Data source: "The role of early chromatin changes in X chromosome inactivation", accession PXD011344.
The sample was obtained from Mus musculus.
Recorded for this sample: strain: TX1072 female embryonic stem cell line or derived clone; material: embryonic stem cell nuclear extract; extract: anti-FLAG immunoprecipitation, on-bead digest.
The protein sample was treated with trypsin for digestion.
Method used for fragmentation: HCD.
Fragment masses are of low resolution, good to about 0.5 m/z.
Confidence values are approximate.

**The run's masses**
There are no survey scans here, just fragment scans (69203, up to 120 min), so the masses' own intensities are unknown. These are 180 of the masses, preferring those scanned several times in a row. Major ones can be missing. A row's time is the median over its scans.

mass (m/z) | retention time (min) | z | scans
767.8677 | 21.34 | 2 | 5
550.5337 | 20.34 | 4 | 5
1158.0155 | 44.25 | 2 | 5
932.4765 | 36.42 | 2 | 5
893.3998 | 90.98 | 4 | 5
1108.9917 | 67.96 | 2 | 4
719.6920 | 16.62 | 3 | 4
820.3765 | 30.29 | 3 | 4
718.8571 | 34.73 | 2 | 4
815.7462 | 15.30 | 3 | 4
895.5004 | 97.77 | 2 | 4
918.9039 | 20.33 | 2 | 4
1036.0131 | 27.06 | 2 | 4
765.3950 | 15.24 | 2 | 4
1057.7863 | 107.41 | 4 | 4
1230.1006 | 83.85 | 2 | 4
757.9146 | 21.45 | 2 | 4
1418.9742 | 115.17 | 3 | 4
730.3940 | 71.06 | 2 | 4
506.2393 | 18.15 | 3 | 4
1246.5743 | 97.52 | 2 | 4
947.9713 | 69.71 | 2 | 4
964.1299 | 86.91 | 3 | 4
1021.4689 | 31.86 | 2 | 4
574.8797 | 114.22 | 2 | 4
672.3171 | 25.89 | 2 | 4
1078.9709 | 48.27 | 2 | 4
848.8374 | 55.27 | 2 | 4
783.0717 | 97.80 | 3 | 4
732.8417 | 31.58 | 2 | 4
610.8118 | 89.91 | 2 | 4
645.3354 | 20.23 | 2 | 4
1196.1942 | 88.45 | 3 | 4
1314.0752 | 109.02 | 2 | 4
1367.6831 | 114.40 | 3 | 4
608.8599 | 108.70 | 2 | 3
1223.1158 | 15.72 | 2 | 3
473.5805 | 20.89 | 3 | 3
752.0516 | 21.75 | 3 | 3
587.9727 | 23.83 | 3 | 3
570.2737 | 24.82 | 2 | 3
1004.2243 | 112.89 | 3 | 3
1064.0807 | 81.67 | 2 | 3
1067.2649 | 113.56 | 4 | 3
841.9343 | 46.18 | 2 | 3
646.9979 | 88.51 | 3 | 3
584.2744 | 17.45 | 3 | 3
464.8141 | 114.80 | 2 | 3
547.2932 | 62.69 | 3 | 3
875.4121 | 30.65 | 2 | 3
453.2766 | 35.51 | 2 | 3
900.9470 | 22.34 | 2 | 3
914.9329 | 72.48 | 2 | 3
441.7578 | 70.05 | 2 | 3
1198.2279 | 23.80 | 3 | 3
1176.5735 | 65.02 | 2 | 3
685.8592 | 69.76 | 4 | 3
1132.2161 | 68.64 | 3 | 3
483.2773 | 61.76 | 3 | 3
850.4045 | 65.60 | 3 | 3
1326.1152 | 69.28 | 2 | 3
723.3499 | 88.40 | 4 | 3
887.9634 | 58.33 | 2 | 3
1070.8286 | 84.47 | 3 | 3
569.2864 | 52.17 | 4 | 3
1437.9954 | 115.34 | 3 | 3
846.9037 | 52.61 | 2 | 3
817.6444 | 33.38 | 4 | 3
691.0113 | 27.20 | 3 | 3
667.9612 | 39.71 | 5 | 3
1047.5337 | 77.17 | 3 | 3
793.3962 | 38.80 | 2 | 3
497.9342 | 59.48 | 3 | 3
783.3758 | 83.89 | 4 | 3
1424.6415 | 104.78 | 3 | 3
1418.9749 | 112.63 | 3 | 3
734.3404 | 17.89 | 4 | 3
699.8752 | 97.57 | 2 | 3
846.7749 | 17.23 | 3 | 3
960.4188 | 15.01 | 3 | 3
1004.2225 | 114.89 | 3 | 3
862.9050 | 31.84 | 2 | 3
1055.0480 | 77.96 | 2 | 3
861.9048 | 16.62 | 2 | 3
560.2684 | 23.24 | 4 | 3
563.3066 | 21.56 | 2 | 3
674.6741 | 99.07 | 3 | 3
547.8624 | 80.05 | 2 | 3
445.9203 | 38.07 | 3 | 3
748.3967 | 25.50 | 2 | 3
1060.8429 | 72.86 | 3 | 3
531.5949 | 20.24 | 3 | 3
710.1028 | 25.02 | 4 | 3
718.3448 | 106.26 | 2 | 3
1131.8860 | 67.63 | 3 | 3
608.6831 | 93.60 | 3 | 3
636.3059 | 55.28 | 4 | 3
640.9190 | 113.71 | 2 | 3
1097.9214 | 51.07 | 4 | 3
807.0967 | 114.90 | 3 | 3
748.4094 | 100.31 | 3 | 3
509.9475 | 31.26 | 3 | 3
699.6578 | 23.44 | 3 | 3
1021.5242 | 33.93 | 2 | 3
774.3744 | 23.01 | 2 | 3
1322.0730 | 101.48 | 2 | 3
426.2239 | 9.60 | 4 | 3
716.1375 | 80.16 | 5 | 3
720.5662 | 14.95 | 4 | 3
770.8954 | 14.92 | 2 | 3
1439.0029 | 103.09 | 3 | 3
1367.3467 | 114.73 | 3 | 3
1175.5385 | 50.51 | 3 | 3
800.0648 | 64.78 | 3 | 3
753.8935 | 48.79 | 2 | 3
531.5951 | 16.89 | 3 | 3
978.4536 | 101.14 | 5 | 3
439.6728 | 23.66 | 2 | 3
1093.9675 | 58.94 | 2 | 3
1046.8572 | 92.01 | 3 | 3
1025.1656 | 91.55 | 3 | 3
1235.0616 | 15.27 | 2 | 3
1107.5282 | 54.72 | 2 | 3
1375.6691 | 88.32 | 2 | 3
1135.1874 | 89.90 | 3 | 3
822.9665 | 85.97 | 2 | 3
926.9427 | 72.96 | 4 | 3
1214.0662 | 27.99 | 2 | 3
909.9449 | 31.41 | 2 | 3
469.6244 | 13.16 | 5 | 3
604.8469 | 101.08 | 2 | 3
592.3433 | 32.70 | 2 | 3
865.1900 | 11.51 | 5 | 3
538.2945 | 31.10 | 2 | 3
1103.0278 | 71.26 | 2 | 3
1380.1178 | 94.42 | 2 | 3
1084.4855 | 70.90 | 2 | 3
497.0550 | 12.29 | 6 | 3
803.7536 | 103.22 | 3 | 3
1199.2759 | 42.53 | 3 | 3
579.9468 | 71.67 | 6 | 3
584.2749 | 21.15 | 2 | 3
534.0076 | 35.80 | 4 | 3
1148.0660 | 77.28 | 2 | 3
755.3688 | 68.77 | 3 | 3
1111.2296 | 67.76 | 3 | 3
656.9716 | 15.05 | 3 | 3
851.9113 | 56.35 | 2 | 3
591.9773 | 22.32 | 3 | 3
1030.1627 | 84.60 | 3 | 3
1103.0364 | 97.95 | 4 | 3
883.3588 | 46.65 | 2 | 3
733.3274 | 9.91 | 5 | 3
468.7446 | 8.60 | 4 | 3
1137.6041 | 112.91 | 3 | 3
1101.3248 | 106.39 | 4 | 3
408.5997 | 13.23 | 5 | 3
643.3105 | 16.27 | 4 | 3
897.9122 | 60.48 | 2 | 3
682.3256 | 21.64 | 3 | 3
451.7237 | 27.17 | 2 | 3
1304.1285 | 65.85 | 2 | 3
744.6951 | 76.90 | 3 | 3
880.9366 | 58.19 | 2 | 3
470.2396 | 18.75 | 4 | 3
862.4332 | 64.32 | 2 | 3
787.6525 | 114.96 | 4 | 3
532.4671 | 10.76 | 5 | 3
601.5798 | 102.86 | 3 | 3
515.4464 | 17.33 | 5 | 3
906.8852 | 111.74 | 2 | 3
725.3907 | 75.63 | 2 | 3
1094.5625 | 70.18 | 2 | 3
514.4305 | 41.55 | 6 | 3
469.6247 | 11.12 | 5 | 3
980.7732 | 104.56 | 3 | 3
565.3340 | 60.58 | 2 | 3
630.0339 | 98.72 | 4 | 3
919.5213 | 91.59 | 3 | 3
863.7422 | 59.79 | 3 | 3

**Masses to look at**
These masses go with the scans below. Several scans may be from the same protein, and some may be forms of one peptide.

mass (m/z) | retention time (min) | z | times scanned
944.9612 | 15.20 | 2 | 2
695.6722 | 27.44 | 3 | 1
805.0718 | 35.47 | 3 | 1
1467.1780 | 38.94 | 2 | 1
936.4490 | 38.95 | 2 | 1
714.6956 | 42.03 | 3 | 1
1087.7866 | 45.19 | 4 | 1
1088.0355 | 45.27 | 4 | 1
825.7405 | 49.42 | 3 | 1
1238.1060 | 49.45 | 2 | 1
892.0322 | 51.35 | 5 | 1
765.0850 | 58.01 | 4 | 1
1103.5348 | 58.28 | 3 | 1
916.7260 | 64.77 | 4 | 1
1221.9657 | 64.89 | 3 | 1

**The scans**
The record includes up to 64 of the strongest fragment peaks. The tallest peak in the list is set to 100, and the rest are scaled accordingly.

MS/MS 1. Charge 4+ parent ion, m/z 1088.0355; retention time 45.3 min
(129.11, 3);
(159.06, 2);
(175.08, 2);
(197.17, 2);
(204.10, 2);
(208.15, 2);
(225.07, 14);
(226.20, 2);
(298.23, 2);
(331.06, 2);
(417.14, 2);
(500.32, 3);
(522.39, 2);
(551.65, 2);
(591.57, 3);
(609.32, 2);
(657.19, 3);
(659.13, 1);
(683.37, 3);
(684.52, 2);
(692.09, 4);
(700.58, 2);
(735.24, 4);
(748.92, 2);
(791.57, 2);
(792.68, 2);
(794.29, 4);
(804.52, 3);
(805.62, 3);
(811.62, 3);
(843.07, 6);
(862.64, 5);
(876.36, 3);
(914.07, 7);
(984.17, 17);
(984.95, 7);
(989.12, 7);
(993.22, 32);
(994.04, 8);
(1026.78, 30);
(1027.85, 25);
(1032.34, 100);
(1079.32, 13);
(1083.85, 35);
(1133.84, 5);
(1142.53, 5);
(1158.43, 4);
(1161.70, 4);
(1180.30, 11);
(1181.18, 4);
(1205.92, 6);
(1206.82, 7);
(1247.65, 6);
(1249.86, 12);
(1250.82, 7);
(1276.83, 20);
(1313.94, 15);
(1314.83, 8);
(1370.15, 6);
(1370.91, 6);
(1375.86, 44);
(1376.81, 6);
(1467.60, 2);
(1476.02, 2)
Top hit: SHPSLSTTNQQMSPIIQSGSSKPSPIYISSYSSPAREQNR at M+1
Match confidence: 25%
Other possibilities: SHPSLSTTNQQMSPIIQ[+0.9840]SGSSKPSPIYISSYSSPAREQNR [15%]; SHPSLSTTN[+0.9840]QQMSPIIQSGSSKPSPIYISSYSSPAREQNR [10%]; SHPSLSTTNQ[+0.9840]QMSPIIQSGSSKPSPIYISSYSSPAREQNR [10%]
From: a variant or close relative of Plakophilin-4 (Pkp4, Q68FH0), if the peptide is right
Labelled peaks (best match): {"175.08": "y1", "225.07": "b2", "609.32": "b6", "700.58": "b13++", "748.92": "b14++", "804.52": "y22+++", "876.36": "y24+++", "914.07": "y25+++", "984.17": "y27+++ or b28-H2O+++", "1026.78": "y18++", "1032.34": "b20-H2O++", "1180.30": "y32+++", "1249.86": "y23++", "1313.94": "y24++", "1370.15": "y25++"}

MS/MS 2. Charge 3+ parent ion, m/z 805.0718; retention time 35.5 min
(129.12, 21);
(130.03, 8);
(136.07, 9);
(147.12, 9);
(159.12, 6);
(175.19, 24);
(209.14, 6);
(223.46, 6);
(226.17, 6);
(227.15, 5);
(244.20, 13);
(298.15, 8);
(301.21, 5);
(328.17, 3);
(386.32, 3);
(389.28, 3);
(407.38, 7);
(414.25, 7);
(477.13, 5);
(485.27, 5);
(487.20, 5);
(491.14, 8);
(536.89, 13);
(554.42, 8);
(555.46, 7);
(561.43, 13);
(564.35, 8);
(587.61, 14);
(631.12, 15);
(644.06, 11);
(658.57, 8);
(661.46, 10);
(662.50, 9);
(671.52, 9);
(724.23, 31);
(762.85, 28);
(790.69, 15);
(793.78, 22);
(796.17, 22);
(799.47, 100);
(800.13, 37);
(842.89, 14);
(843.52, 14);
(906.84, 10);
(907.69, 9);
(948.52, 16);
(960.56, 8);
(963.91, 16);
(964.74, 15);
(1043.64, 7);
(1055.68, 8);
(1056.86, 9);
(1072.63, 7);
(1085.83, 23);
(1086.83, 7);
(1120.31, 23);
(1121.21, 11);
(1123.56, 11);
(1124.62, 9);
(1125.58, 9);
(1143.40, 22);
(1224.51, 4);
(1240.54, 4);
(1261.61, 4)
Top hit: KDGWNQNHFITPVSTLERDR
Match confidence: 99%
From: Plakophilin-4 (Pkp4, Q68FH0)
Labelled peaks: {"159.12": "imm. W", "175.19": "y1", "226.17": "b2-H2O", "244.20": "b2", "301.21": "b3", "487.20": "b4", "491.14": "b8++", "564.35": "b9++", "587.61": "y10++", "644.06": "y11++", "671.52": "b11++", "724.23": "y18+++", "799.47": "precursor-H2O+++", "842.89": "y14++", "843.52": "b7", "906.84": "y15++", "963.91": "y16++", "1055.68": "y9-NH3", "1072.63": "y9", "1085.83": "y18++", "1120.31": "b19++", "1143.40": "y19++", "1240.54": "b10"}

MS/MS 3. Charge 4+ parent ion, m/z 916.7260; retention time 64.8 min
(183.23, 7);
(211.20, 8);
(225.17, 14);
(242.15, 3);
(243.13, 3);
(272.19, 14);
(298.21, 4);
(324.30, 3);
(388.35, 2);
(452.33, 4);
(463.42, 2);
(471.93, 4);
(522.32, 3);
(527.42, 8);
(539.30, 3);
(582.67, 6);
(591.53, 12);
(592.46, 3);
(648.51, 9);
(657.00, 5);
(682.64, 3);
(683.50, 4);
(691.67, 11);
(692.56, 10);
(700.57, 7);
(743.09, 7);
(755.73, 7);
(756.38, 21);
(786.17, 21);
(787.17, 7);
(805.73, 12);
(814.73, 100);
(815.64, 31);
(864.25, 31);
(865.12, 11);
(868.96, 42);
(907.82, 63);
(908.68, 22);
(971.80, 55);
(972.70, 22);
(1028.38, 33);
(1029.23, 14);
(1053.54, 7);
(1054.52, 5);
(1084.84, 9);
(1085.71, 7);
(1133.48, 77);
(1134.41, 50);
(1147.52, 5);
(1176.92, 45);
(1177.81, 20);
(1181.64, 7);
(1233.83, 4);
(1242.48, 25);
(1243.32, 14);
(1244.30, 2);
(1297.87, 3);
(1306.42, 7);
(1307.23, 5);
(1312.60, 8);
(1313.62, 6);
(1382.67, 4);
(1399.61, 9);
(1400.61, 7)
Top hit: SHPSLSTTNQQMSPIIQSVGSTSSSPALLGIREPR
Match confidence: 99%
From: Plakophilin-4 (Pkp4, Q68FH0)
Labelled peaks: {"225.17": "b2", "272.19": "y2", "463.42": "b9++", "522.32": "b5", "527.42": "b10++", "539.30": "y4-H2O", "591.53": "b11++", "648.51": "y12++ or y19+++", "657.00": "b12++", "700.57": "b13++", "786.17": "y15++", "805.73": "b15++", "814.73": "y16++", "864.25": "y17++", "907.82": "y18++", "971.80": "y19++", "1028.38": "y20++", "1053.54": "b10", "1054.52": "b10 13C", "1084.84": "y21++", "1133.48": "y22++", "1176.92": "y23++", "1181.64": "b11", "1242.48": "y24++", "1306.42": "y25++", "1312.60": "b12", "1313.62": "b12 13C", "1399.61": "b13", "1400.61": "b13 13C"}

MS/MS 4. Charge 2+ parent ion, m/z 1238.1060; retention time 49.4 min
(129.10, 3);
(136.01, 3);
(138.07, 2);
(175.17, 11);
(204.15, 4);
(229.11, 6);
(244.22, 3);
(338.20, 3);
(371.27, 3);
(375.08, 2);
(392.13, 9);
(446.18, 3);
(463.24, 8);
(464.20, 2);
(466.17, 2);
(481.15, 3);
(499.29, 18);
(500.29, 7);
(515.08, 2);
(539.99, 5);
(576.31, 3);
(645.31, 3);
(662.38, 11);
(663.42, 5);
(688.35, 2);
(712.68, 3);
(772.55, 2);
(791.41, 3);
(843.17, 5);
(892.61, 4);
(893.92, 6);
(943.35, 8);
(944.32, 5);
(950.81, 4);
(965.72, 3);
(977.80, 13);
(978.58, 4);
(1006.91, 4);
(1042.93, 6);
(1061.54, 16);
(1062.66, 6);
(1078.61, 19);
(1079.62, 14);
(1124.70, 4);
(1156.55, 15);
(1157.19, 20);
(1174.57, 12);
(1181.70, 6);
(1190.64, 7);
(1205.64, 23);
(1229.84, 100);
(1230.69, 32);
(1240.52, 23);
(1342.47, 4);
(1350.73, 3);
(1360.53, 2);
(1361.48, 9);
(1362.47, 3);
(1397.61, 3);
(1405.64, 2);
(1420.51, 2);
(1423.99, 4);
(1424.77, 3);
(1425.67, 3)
Top hit: NNYALNTAATYAEPYRPVQYR
Match confidence: 99%
From: Plakophilin-4 (Pkp4, Q68FH0)
Labelled peaks: {"136.01": "imm. Y", "175.17": "y1", "229.11": "b2", "338.20": "y2", "375.08": "b3-NH3", "392.13": "b3", "446.18": "b4-NH3", "463.24": "b4", "464.20": "b4 13C", "466.17": "y3", "576.31": "b5", "645.31": "y5-NH3", "662.38": "y5", "663.42": "y5 13C", "791.41": "b7", "1061.54": "y8-NH3", "1062.66": "y8-NH3 13C", "1078.61": "y8", "1079.62": "y8 13C", "1190.64": "y9-NH3", "1397.61": "b13"}

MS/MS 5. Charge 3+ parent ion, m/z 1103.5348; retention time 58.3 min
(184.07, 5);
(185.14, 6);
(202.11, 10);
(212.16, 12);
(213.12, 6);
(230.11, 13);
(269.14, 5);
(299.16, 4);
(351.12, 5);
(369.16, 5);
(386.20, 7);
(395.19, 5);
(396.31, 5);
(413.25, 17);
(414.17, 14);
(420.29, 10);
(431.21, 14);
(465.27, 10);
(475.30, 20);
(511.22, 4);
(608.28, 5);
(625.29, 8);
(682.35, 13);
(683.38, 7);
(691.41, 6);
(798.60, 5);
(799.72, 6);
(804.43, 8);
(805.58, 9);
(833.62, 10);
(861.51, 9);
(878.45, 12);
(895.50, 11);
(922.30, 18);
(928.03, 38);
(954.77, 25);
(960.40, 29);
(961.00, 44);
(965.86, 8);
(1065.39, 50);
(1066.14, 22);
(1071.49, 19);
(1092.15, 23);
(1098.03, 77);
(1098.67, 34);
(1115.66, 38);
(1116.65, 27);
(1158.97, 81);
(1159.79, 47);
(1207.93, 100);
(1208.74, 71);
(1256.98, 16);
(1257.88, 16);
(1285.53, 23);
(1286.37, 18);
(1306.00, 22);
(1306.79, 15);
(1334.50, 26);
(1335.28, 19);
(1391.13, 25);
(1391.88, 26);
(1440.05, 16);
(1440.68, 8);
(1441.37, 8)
Top hit: QTSNPNGPVPQYQTTTRVGS[+79.9663]PLTLTDAQTR
Match confidence: 60%
Other possibilities: QTSNPNGPVPQY[+79.9663]QTTTRVGSPLTLTDAQTR [20%]
From: Plakophilin-4 (Pkp4, Q68FH0), if the peptide is right
Labelled peaks (best match): {"202.11": "a2", "212.16": "b2-H2O", "230.11": "b2", "299.16": "b3-H2O", "386.20": "y3-H2O", "413.25": "b4-H2O", "431.21": "b4", "475.30": "y4", "511.22": "b5-NH3", "625.29": "b6-NH3", "682.35": "b7-NH3", "683.38": "b7-NH3 13C", "691.41": "y6", "804.43": "y7", "805.58": "y21+++", "878.45": "b9-NH3", "895.50": "b9", "928.03": "y25+++", "960.40": "y26+++", "1098.67": "y10-NH3", "1115.66": "y10", "1116.65": "y10 13C", "1158.97": "y20++", "1207.93": "y21++", "1256.98": "y22++ or y23-H3PO4++", "1306.00": "y23++", "1334.50": "y24++", "1391.13": "y25++ or y26-H3PO4++", "1440.05": "y26++"}

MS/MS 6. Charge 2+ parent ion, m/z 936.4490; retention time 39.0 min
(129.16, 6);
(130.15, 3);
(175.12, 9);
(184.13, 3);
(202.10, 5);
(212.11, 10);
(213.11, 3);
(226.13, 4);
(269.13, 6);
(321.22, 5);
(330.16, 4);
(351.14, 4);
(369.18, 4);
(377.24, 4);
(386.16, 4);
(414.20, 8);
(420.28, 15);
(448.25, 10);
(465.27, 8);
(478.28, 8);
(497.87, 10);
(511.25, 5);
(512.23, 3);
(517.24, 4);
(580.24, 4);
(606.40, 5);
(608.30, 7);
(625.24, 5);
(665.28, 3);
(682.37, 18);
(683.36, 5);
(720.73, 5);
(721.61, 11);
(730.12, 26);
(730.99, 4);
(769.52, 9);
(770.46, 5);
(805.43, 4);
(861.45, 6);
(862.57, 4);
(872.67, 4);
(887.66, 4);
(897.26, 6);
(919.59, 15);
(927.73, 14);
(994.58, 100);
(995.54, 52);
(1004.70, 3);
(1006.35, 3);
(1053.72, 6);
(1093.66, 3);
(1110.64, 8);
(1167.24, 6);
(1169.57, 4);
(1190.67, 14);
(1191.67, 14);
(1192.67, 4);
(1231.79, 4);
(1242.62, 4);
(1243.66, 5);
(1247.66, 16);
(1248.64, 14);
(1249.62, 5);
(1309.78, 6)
Top hit: [-17.0265]-QTSNPNGPVPQYQTTTR
Match confidence: 99%
From: Plakophilin-4 (Pkp4, Q68FH0)
Labelled peaks: {"175.12": "y1", "213.11": "b2", "377.24": "y3", "386.16": "a4", "414.20": "b4", "478.28": "y4", "497.87": "y8++", "511.25": "b5", "606.40": "y5", "608.30": "b6-NH3", "625.24": "b6", "665.28": "b7-NH3", "682.37": "b7", "683.36": "b7 13C", "730.12": "y13++", "769.52": "y6", "770.46": "y6 13C", "861.45": "b9-NH3", "862.57": "b9-NH3 13C", "927.73": "precursor-H2O++", "994.58": "y8", "995.54": "y8 13C", "1093.66": "y9", "1190.67": "y10", "1247.66": "y11"}

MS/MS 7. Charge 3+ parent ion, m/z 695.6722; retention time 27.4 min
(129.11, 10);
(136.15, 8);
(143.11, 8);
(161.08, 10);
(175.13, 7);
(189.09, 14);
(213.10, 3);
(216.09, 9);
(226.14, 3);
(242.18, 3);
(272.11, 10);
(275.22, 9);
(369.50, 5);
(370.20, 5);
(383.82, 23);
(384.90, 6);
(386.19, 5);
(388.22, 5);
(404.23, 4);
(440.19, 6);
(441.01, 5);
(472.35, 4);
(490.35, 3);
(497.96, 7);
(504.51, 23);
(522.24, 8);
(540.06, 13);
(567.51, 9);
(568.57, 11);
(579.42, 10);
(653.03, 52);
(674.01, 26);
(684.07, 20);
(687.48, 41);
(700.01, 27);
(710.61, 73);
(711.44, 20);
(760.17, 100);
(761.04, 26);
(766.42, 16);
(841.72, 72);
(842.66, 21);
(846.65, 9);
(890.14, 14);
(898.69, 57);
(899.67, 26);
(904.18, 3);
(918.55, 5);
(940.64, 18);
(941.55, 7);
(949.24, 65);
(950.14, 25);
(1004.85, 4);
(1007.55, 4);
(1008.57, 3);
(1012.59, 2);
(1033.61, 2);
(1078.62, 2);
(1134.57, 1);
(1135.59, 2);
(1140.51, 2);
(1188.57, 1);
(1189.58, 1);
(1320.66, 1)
Top hit: STTNYVDFYSTKRPSYR
Match confidence: 99%
From: Plakophilin-4 (Pkp4, Q68FH0)
Labelled peaks: {"136.15": "imm. Y", "161.08": "a2", "175.13": "y1", "189.09": "b2", "213.10": "y3++", "272.11": "b3-H2O", "386.19": "b4-H2O", "404.23": "b4", "497.96": "y8++", "522.24": "y4", "579.42": "y9++", "653.03": "y10++", "710.61": "y11++", "760.17": "y12++", "841.72": "y13++", "898.69": "y14++", "949.24": "y15++"}

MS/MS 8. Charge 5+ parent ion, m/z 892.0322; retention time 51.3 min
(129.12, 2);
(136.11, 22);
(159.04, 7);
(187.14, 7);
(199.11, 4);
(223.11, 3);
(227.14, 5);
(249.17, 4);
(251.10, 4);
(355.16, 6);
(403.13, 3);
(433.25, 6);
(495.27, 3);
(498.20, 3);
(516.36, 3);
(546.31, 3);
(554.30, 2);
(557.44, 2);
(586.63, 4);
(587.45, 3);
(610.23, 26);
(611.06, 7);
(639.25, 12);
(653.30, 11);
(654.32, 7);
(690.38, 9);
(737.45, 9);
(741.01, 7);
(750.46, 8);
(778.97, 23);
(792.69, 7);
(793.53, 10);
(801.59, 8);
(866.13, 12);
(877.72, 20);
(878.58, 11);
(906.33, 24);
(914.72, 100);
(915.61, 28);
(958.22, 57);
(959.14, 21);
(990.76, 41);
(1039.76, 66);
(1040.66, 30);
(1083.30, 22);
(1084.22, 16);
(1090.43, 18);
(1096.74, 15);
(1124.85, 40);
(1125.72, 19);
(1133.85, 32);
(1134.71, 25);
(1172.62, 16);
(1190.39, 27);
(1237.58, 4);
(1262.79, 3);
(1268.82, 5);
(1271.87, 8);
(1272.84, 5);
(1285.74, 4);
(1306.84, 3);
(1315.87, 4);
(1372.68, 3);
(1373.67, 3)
Top hit: VSDTIHPNNYLIRTEPEQGTLYSPEQTSLHESEGSLGNSR
Match confidence: 99%
From: Plakophilin-4 (Pkp4, Q68FH0)
Labelled peaks: {"136.11": "imm. Y", "159.04": "a2", "187.14": "b2", "403.13": "b4", "433.25": "y4", "498.20": "b5-H2O", "516.36": "b5", "546.31": "y5", "653.30": "b6", "690.38": "y7", "737.45": "y14++", "750.46": "b7", "801.59": "y15++", "866.13": "y16++", "877.72": "b15++", "906.33": "y9", "914.72": "y17++", "958.22": "y18++", "990.76": "b17++", "1039.76": "y19++", "1083.30": "b19++", "1124.85": "b20-H2O++", "1133.85": "b20++", "1172.62": "y11", "1190.39": "b21++", "1237.58": "b11-NH3", "1271.87": "b22++", "1285.74": "y12", "1372.68": "y13", "1373.67": "y13 13C"}

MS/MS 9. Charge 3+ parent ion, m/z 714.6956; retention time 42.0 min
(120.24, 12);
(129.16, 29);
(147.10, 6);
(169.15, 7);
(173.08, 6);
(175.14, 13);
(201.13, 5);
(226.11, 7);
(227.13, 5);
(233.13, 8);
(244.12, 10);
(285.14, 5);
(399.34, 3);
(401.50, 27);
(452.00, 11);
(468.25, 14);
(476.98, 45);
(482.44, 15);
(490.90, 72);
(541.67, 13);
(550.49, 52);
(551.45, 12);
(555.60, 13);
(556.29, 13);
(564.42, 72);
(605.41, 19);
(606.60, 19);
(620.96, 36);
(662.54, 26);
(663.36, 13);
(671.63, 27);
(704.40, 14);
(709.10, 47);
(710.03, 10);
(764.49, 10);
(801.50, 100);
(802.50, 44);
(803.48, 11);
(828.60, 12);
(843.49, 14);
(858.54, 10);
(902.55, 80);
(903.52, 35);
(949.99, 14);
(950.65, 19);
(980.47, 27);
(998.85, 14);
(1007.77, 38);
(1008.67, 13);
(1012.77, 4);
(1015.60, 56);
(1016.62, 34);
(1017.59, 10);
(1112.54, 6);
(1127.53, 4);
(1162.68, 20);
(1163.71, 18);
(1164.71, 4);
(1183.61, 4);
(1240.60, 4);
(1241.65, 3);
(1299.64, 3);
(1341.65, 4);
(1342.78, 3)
Against scan 2, the neutral mass is about 271.13 Da lighter. The peaks in common include scan 2's b2, b7, b8++, b9++, b10, b11++ and y1. Shifted by that mass, divided by the ion's charge: that scan's y9 to 801.50 (y7 here), y10++ to 452.00 (y8++ here), y16++ to 828.60 (y14++ here), y18++ to 949.99 (y16++ here), y19++ to 1007.77 (y17++ here).
Top hit: KDGWNQNHFITPVSTLER
Match confidence: 99%
From: Plakophilin-4 (Pkp4, Q68FH0)
Labelled peaks: {"120.24": "imm. F", "175.14": "y1", "226.11": "b2-H2O", "244.12": "b2", "399.34": "y3-H2O", "401.50": "y7++", "452.00": "y8++", "490.90": "b8++", "564.42": "b9++", "605.41": "y5", "620.96": "b10++", "662.54": "b11-H2O++", "671.63": "b11++", "704.40": "y6", "709.10": "precursor-H2O+++", "801.50": "y7", "802.50": "y7 13C", "828.60": "y14++", "843.49": "b7", "902.55": "y8", "903.52": "y8 13C", "949.99": "y16++", "980.47": "b8", "1007.77": "y17++", "1015.60": "y9", "1016.62": "y9 13C", "1127.53": "b9", "1162.68": "y10", "1163.71": "y10 13C", "1240.60": "b10", "1241.65": "b10 13C", "1299.64": "y11", "1341.65": "b11", "1342.78": "b11 13C"}

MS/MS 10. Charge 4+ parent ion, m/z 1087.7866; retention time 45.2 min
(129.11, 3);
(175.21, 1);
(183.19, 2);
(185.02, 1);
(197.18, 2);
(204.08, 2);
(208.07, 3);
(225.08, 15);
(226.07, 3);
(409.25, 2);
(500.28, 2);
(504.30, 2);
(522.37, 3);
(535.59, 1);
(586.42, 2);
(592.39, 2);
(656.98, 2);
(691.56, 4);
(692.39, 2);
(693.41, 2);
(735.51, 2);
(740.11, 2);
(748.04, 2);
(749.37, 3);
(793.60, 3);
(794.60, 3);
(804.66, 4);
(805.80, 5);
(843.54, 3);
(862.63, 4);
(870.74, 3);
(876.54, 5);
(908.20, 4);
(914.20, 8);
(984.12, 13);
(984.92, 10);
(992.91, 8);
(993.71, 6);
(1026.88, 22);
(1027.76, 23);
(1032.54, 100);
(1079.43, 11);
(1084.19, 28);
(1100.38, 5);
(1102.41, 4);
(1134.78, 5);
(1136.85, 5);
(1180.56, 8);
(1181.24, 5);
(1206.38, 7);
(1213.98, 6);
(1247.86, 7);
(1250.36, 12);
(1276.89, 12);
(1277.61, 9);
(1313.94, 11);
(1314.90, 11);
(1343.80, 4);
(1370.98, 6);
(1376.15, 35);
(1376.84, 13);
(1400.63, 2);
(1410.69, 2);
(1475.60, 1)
Top hit: SHPSLSTTNQQMSPIIQSGSSKPSPIYISSYSSPAREQNR
Match confidence: 90%
From: a variant or close relative of Plakophilin-4 (Pkp4, Q68FH0)
Labelled peaks: {"175.21": "y1", "225.08": "b2", "409.25": "b4", "504.30": "b5-H2O", "522.37": "b5", "656.98": "b12++", "748.04": "y13++", "804.66": "y22+++", "914.20": "y25+++", "984.12": "y27+++ or b28-H2O+++", "1026.88": "y18++", "1032.54": "b20-H2O++", "1206.38": "y22++", "1277.61": "y11-NH3", "1313.94": "y24++"}

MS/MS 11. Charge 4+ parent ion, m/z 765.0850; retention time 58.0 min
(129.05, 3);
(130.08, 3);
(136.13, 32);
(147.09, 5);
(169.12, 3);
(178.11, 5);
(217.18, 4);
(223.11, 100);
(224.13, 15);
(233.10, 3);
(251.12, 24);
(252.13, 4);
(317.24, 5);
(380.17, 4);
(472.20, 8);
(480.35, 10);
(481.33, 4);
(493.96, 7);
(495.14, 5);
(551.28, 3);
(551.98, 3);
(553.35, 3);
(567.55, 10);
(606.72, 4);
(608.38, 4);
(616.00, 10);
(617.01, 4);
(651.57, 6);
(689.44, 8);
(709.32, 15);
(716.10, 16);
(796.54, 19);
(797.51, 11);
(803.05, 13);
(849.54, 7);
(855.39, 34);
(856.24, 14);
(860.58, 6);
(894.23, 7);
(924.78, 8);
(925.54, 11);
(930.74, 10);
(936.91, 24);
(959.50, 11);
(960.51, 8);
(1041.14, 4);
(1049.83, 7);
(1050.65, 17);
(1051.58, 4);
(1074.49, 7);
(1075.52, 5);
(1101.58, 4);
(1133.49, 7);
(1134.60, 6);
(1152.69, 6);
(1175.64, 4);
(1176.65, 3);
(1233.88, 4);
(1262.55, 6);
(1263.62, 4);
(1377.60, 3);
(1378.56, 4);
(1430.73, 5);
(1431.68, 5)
Top hit: SYEDPYCDDRVHFPASTDYSTQYGLK
Match confidence: 99%
From: Plakophilin-4 (Pkp4, Q68FH0)
Labelled peaks: {"129.05": "y1-H2O", "136.13": "imm. Y", "147.09": "y1", "223.11": "a2", "233.10": "b2-H2O", "251.12": "b2", "317.24": "y3", "380.17": "b3", "480.35": "y4", "481.33": "y4 13C", "608.38": "y5", "709.32": "y6", "716.10": "y13++", "796.54": "y7", "797.51": "y7 13C", "855.39": "y22+++", "936.91": "y24+++", "959.50": "y8", "960.51": "y8 13C", "1074.49": "y9", "1075.52": "y9 13C", "1175.64": "y10", "1176.65": "y10 13C", "1233.88": "y21++", "1262.55": "y11", "1263.62": "y11 13C", "1430.73": "y13", "1431.68": "y13 13C"}

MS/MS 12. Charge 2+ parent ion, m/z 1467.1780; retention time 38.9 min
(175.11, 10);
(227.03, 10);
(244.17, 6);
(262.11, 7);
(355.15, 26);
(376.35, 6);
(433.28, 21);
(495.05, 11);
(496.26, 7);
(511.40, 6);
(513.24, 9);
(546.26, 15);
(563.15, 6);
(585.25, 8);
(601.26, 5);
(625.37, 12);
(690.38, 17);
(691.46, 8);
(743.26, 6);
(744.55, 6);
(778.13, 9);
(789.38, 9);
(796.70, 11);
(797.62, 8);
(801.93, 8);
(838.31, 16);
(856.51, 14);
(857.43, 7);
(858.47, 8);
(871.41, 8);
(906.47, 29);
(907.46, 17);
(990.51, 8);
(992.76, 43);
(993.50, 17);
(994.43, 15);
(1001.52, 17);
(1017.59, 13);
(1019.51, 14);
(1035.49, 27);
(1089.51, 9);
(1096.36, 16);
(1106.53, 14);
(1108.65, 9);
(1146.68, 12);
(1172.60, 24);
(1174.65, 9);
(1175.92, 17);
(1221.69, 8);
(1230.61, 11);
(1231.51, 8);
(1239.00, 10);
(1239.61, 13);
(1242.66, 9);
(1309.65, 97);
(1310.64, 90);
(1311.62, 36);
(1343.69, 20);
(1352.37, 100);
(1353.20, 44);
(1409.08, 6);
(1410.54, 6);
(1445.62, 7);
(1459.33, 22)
Against scan 8, this peptide measures about 1522.78 Da lighter. Shared peaks include that scan's y4, y5, y7, y9 and y11.
Top hit: TEPEQGTLYSPEQTSLHESEGSLGNSR
Match confidence: 99%
From: Plakophilin-4 (Pkp4, Q68FH0)
Labelled peaks: {"175.11": "y1", "244.17": "y2-H2O", "262.11": "y2", "376.35": "y3", "433.28": "y4", "546.26": "y5", "585.25": "b5", "625.37": "b6-NH3", "690.38": "y7", "691.46": "y7 13C", "743.26": "b7", "856.51": "b8", "857.43": "b8 13C", "906.47": "y9", "907.46": "y9 13C", "1001.52": "b9-H2O", "1017.59": "y10-H2O", "1019.51": "b9", "1035.49": "y10", "1089.51": "b10-NH3", "1106.53": "b10", "1146.68": "y21++", "1172.60": "y11", "1352.37": "y25++"}

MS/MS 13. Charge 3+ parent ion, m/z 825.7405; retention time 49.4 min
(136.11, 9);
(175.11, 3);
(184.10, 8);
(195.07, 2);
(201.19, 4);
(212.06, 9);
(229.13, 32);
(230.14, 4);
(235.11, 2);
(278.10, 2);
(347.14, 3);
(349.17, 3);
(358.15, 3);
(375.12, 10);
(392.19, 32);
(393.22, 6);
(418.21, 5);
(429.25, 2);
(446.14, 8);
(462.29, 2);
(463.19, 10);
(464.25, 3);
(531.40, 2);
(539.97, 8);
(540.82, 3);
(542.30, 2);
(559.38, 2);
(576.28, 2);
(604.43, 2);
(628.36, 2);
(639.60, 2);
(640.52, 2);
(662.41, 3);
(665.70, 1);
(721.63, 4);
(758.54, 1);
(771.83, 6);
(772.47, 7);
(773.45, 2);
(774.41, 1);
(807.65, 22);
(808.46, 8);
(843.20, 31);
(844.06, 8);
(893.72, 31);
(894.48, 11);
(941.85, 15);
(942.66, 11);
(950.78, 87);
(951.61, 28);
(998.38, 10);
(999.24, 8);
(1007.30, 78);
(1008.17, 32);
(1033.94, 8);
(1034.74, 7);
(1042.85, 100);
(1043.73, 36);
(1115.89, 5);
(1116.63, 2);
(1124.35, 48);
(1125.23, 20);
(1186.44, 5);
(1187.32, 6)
Same neutral mass as scan 4, in a different charge state and at about the same time. The peaks in common include that scan's b2, b3, b4, b5, y1 and y5.
Top hit: NNYALNTAATYAEPYRPVQYR
Match confidence: 99%
From: Plakophilin-4 (Pkp4, Q68FH0)
Labelled peaks: {"136.11": "imm. Y", "175.11": "y1", "201.19": "a2", "212.06": "b2-NH3", "229.13": "b2", "375.12": "b3-NH3", "392.19": "b3", "393.22": "b3 13C", "446.14": "b4-NH3", "463.19": "b4", "464.25": "b4 13C", "539.97": "y8++", "576.28": "b5", "662.41": "y5", "721.63": "y11++", "771.83": "y12++", "807.65": "y13++", "843.20": "y14++", "893.72": "y15++", "941.85": "y16-H2O++ or y16-NH3++", "950.78": "y16++", "998.38": "y17-H2O++ or y17-NH3++", "1007.30": "y17++", "1033.94": "y18-H2O++ or y18-NH3++", "1042.85": "y18++", "1124.35": "y19++"}

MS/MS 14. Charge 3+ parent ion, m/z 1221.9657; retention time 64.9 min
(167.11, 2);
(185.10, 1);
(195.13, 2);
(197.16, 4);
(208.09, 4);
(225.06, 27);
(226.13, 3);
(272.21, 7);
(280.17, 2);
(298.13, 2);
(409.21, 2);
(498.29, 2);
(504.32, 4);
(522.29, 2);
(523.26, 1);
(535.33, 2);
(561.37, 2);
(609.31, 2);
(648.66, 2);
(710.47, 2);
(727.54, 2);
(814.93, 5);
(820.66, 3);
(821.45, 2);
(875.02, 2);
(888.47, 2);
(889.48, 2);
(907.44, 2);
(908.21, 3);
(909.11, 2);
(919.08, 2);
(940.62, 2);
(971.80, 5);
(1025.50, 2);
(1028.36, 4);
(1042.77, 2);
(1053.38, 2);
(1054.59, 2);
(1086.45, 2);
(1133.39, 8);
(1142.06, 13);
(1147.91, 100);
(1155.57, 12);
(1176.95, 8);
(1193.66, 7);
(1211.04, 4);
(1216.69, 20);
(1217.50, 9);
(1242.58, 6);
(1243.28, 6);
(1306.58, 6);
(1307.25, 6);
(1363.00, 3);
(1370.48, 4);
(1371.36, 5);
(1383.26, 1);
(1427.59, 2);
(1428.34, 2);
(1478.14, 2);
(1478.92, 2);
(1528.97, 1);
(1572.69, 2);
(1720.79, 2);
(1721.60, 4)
Same neutral mass as scan 3, in a different charge state and at about the same time. Recurring here: that scan's b2, y2, y19++, y20++, y22++, y23++, y24++ and y25++.
Top hit: SHPSLSTTNQQMSPIIQSVGSTSSSPALLGIREPR
Match confidence: 99%
From: Plakophilin-4 (Pkp4, Q68FH0)
Labelled peaks: {"197.16": "a2", "225.06": "b2", "272.21": "y2", "504.32": "b5-H2O", "971.80": "y19++", "1028.36": "y20++", "1133.39": "y22++", "1176.95": "y23++", "1242.58": "y24++", "1306.58": "y25++", "1370.48": "y26++", "1427.59": "y27++", "1720.79": "y33++"}

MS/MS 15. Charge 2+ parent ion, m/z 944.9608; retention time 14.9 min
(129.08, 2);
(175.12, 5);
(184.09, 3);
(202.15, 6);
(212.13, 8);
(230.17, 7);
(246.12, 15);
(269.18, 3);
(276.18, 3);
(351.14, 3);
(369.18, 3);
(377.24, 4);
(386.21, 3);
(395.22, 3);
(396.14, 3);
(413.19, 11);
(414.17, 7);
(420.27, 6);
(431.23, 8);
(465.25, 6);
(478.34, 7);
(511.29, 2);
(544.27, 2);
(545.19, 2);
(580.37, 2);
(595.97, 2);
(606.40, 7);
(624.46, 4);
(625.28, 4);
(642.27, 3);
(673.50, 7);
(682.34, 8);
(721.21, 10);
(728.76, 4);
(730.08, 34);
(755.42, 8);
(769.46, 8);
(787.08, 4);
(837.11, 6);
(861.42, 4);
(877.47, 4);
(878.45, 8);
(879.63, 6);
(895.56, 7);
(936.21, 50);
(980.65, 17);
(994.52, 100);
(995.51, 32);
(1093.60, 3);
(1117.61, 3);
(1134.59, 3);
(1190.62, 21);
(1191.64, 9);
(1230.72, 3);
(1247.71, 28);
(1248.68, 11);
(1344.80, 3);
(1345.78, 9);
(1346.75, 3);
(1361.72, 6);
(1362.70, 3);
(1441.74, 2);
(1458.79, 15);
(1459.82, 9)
Against scan 6, this peptide measures about 17.02 Da heavier. Recurring here: scan 6's y4, y5, y6, y8, y9, y10, y11 and y13++. Shifted by that mass: scan 6's b2 to 230.17, b4 to 431.23, b6 to 642.27.
Top hit: QTSNPNGPVPQYQTTTR
Match confidence: 99%
From: Plakophilin-4 (Pkp4, Q68FH0)
Labelled peaks: {"175.12": "y1", "202.15": "a2", "212.13": "b2-H2O", "230.17": "b2", "276.18": "y2", "377.24": "y3", "413.19": "b4-H2O", "431.23": "b4", "478.34": "y4", "511.29": "b5-NH3", "595.97": "y10++", "606.40": "y5", "625.28": "b6-NH3", "642.27": "b6", "682.34": "b7-NH3", "721.21": "y13-H2O++", "730.08": "y13++", "769.46": "y6", "787.08": "y14++", "877.47": "b9-H2O", "878.45": "b9-NH3", "879.63": "b9-NH3 13C", "895.56": "b9", "936.21": "precursor-H2O++", "994.52": "y8", "995.51": "y8 13C", "1093.60": "y9", "1190.62": "y10", "1191.64": "y10 13C", "1230.72": "y11-NH3", "1247.71": "y11", "1248.68": "y11 13C", "1344.80": "y12-NH3", "1361.72": "y12", "1362.70": "y12 13C", "1441.74": "y13-NH3", "1458.79": "y13", "1459.82": "y13 13C"}

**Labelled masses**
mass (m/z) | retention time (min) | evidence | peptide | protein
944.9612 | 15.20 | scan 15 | QTSNPNGPVPQYQTTTR | Pkp4
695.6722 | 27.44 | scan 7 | STTNYVDFYSTKRPSYR | Pkp4
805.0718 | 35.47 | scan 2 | KDGWNQNHFITPVSTLERDR | Pkp4
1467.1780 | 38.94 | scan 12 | TEPEQGTLYSPEQTSLHESEGSLGNSR | Pkp4
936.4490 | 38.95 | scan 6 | [-17.0265]-QTSNPNGPVPQYQTTTR | Pkp4
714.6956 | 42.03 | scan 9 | KDGWNQNHFITPVSTLER | Pkp4
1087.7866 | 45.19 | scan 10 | SHPSLSTTNQQMSPIIQSGSSKPSPIYISSYSSPAREQNR | a variant or close relative of Pkp4
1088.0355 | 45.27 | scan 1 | SHPSLSTTNQQMSPIIQSGSSKPSPIYISSYSSPAREQNR at M+1 (only a guess) | a variant or close relative of Pkp4, if the peptide is right
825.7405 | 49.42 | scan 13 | NNYALNTAATYAEPYRPVQYR | Pkp4
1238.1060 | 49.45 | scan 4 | NNYALNTAATYAEPYRPVQYR | Pkp4
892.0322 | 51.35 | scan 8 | VSDTIHPNNYLIRTEPEQGTLYSPEQTSLHESEGSLGNSR | Pkp4
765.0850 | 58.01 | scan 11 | SYEDPYCDDRVHFPASTDYSTQYGLK | Pkp4
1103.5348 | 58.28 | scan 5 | QTSNPNGPVPQYQTTTRVGS[+79.9663]PLTLTDAQTR (uncertain) | Pkp4, if the peptide is right
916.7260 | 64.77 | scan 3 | SHPSLSTTNQQMSPIIQSVGSTSSSPALLGIREPR | Pkp4
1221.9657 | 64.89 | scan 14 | SHPSLSTTNQQMSPIIQSVGSTSSSPALLGIREPR | Pkp4

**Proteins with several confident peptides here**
- Scans 2, 3, 4, 6, 7, 8, 9, 10, 11, 12, 13, 14 and 15: 10 peptides of Plakophilin-4 (Pkp4, Q68FH0) or of its close relatives. Scans 1 and 5 may belong here too.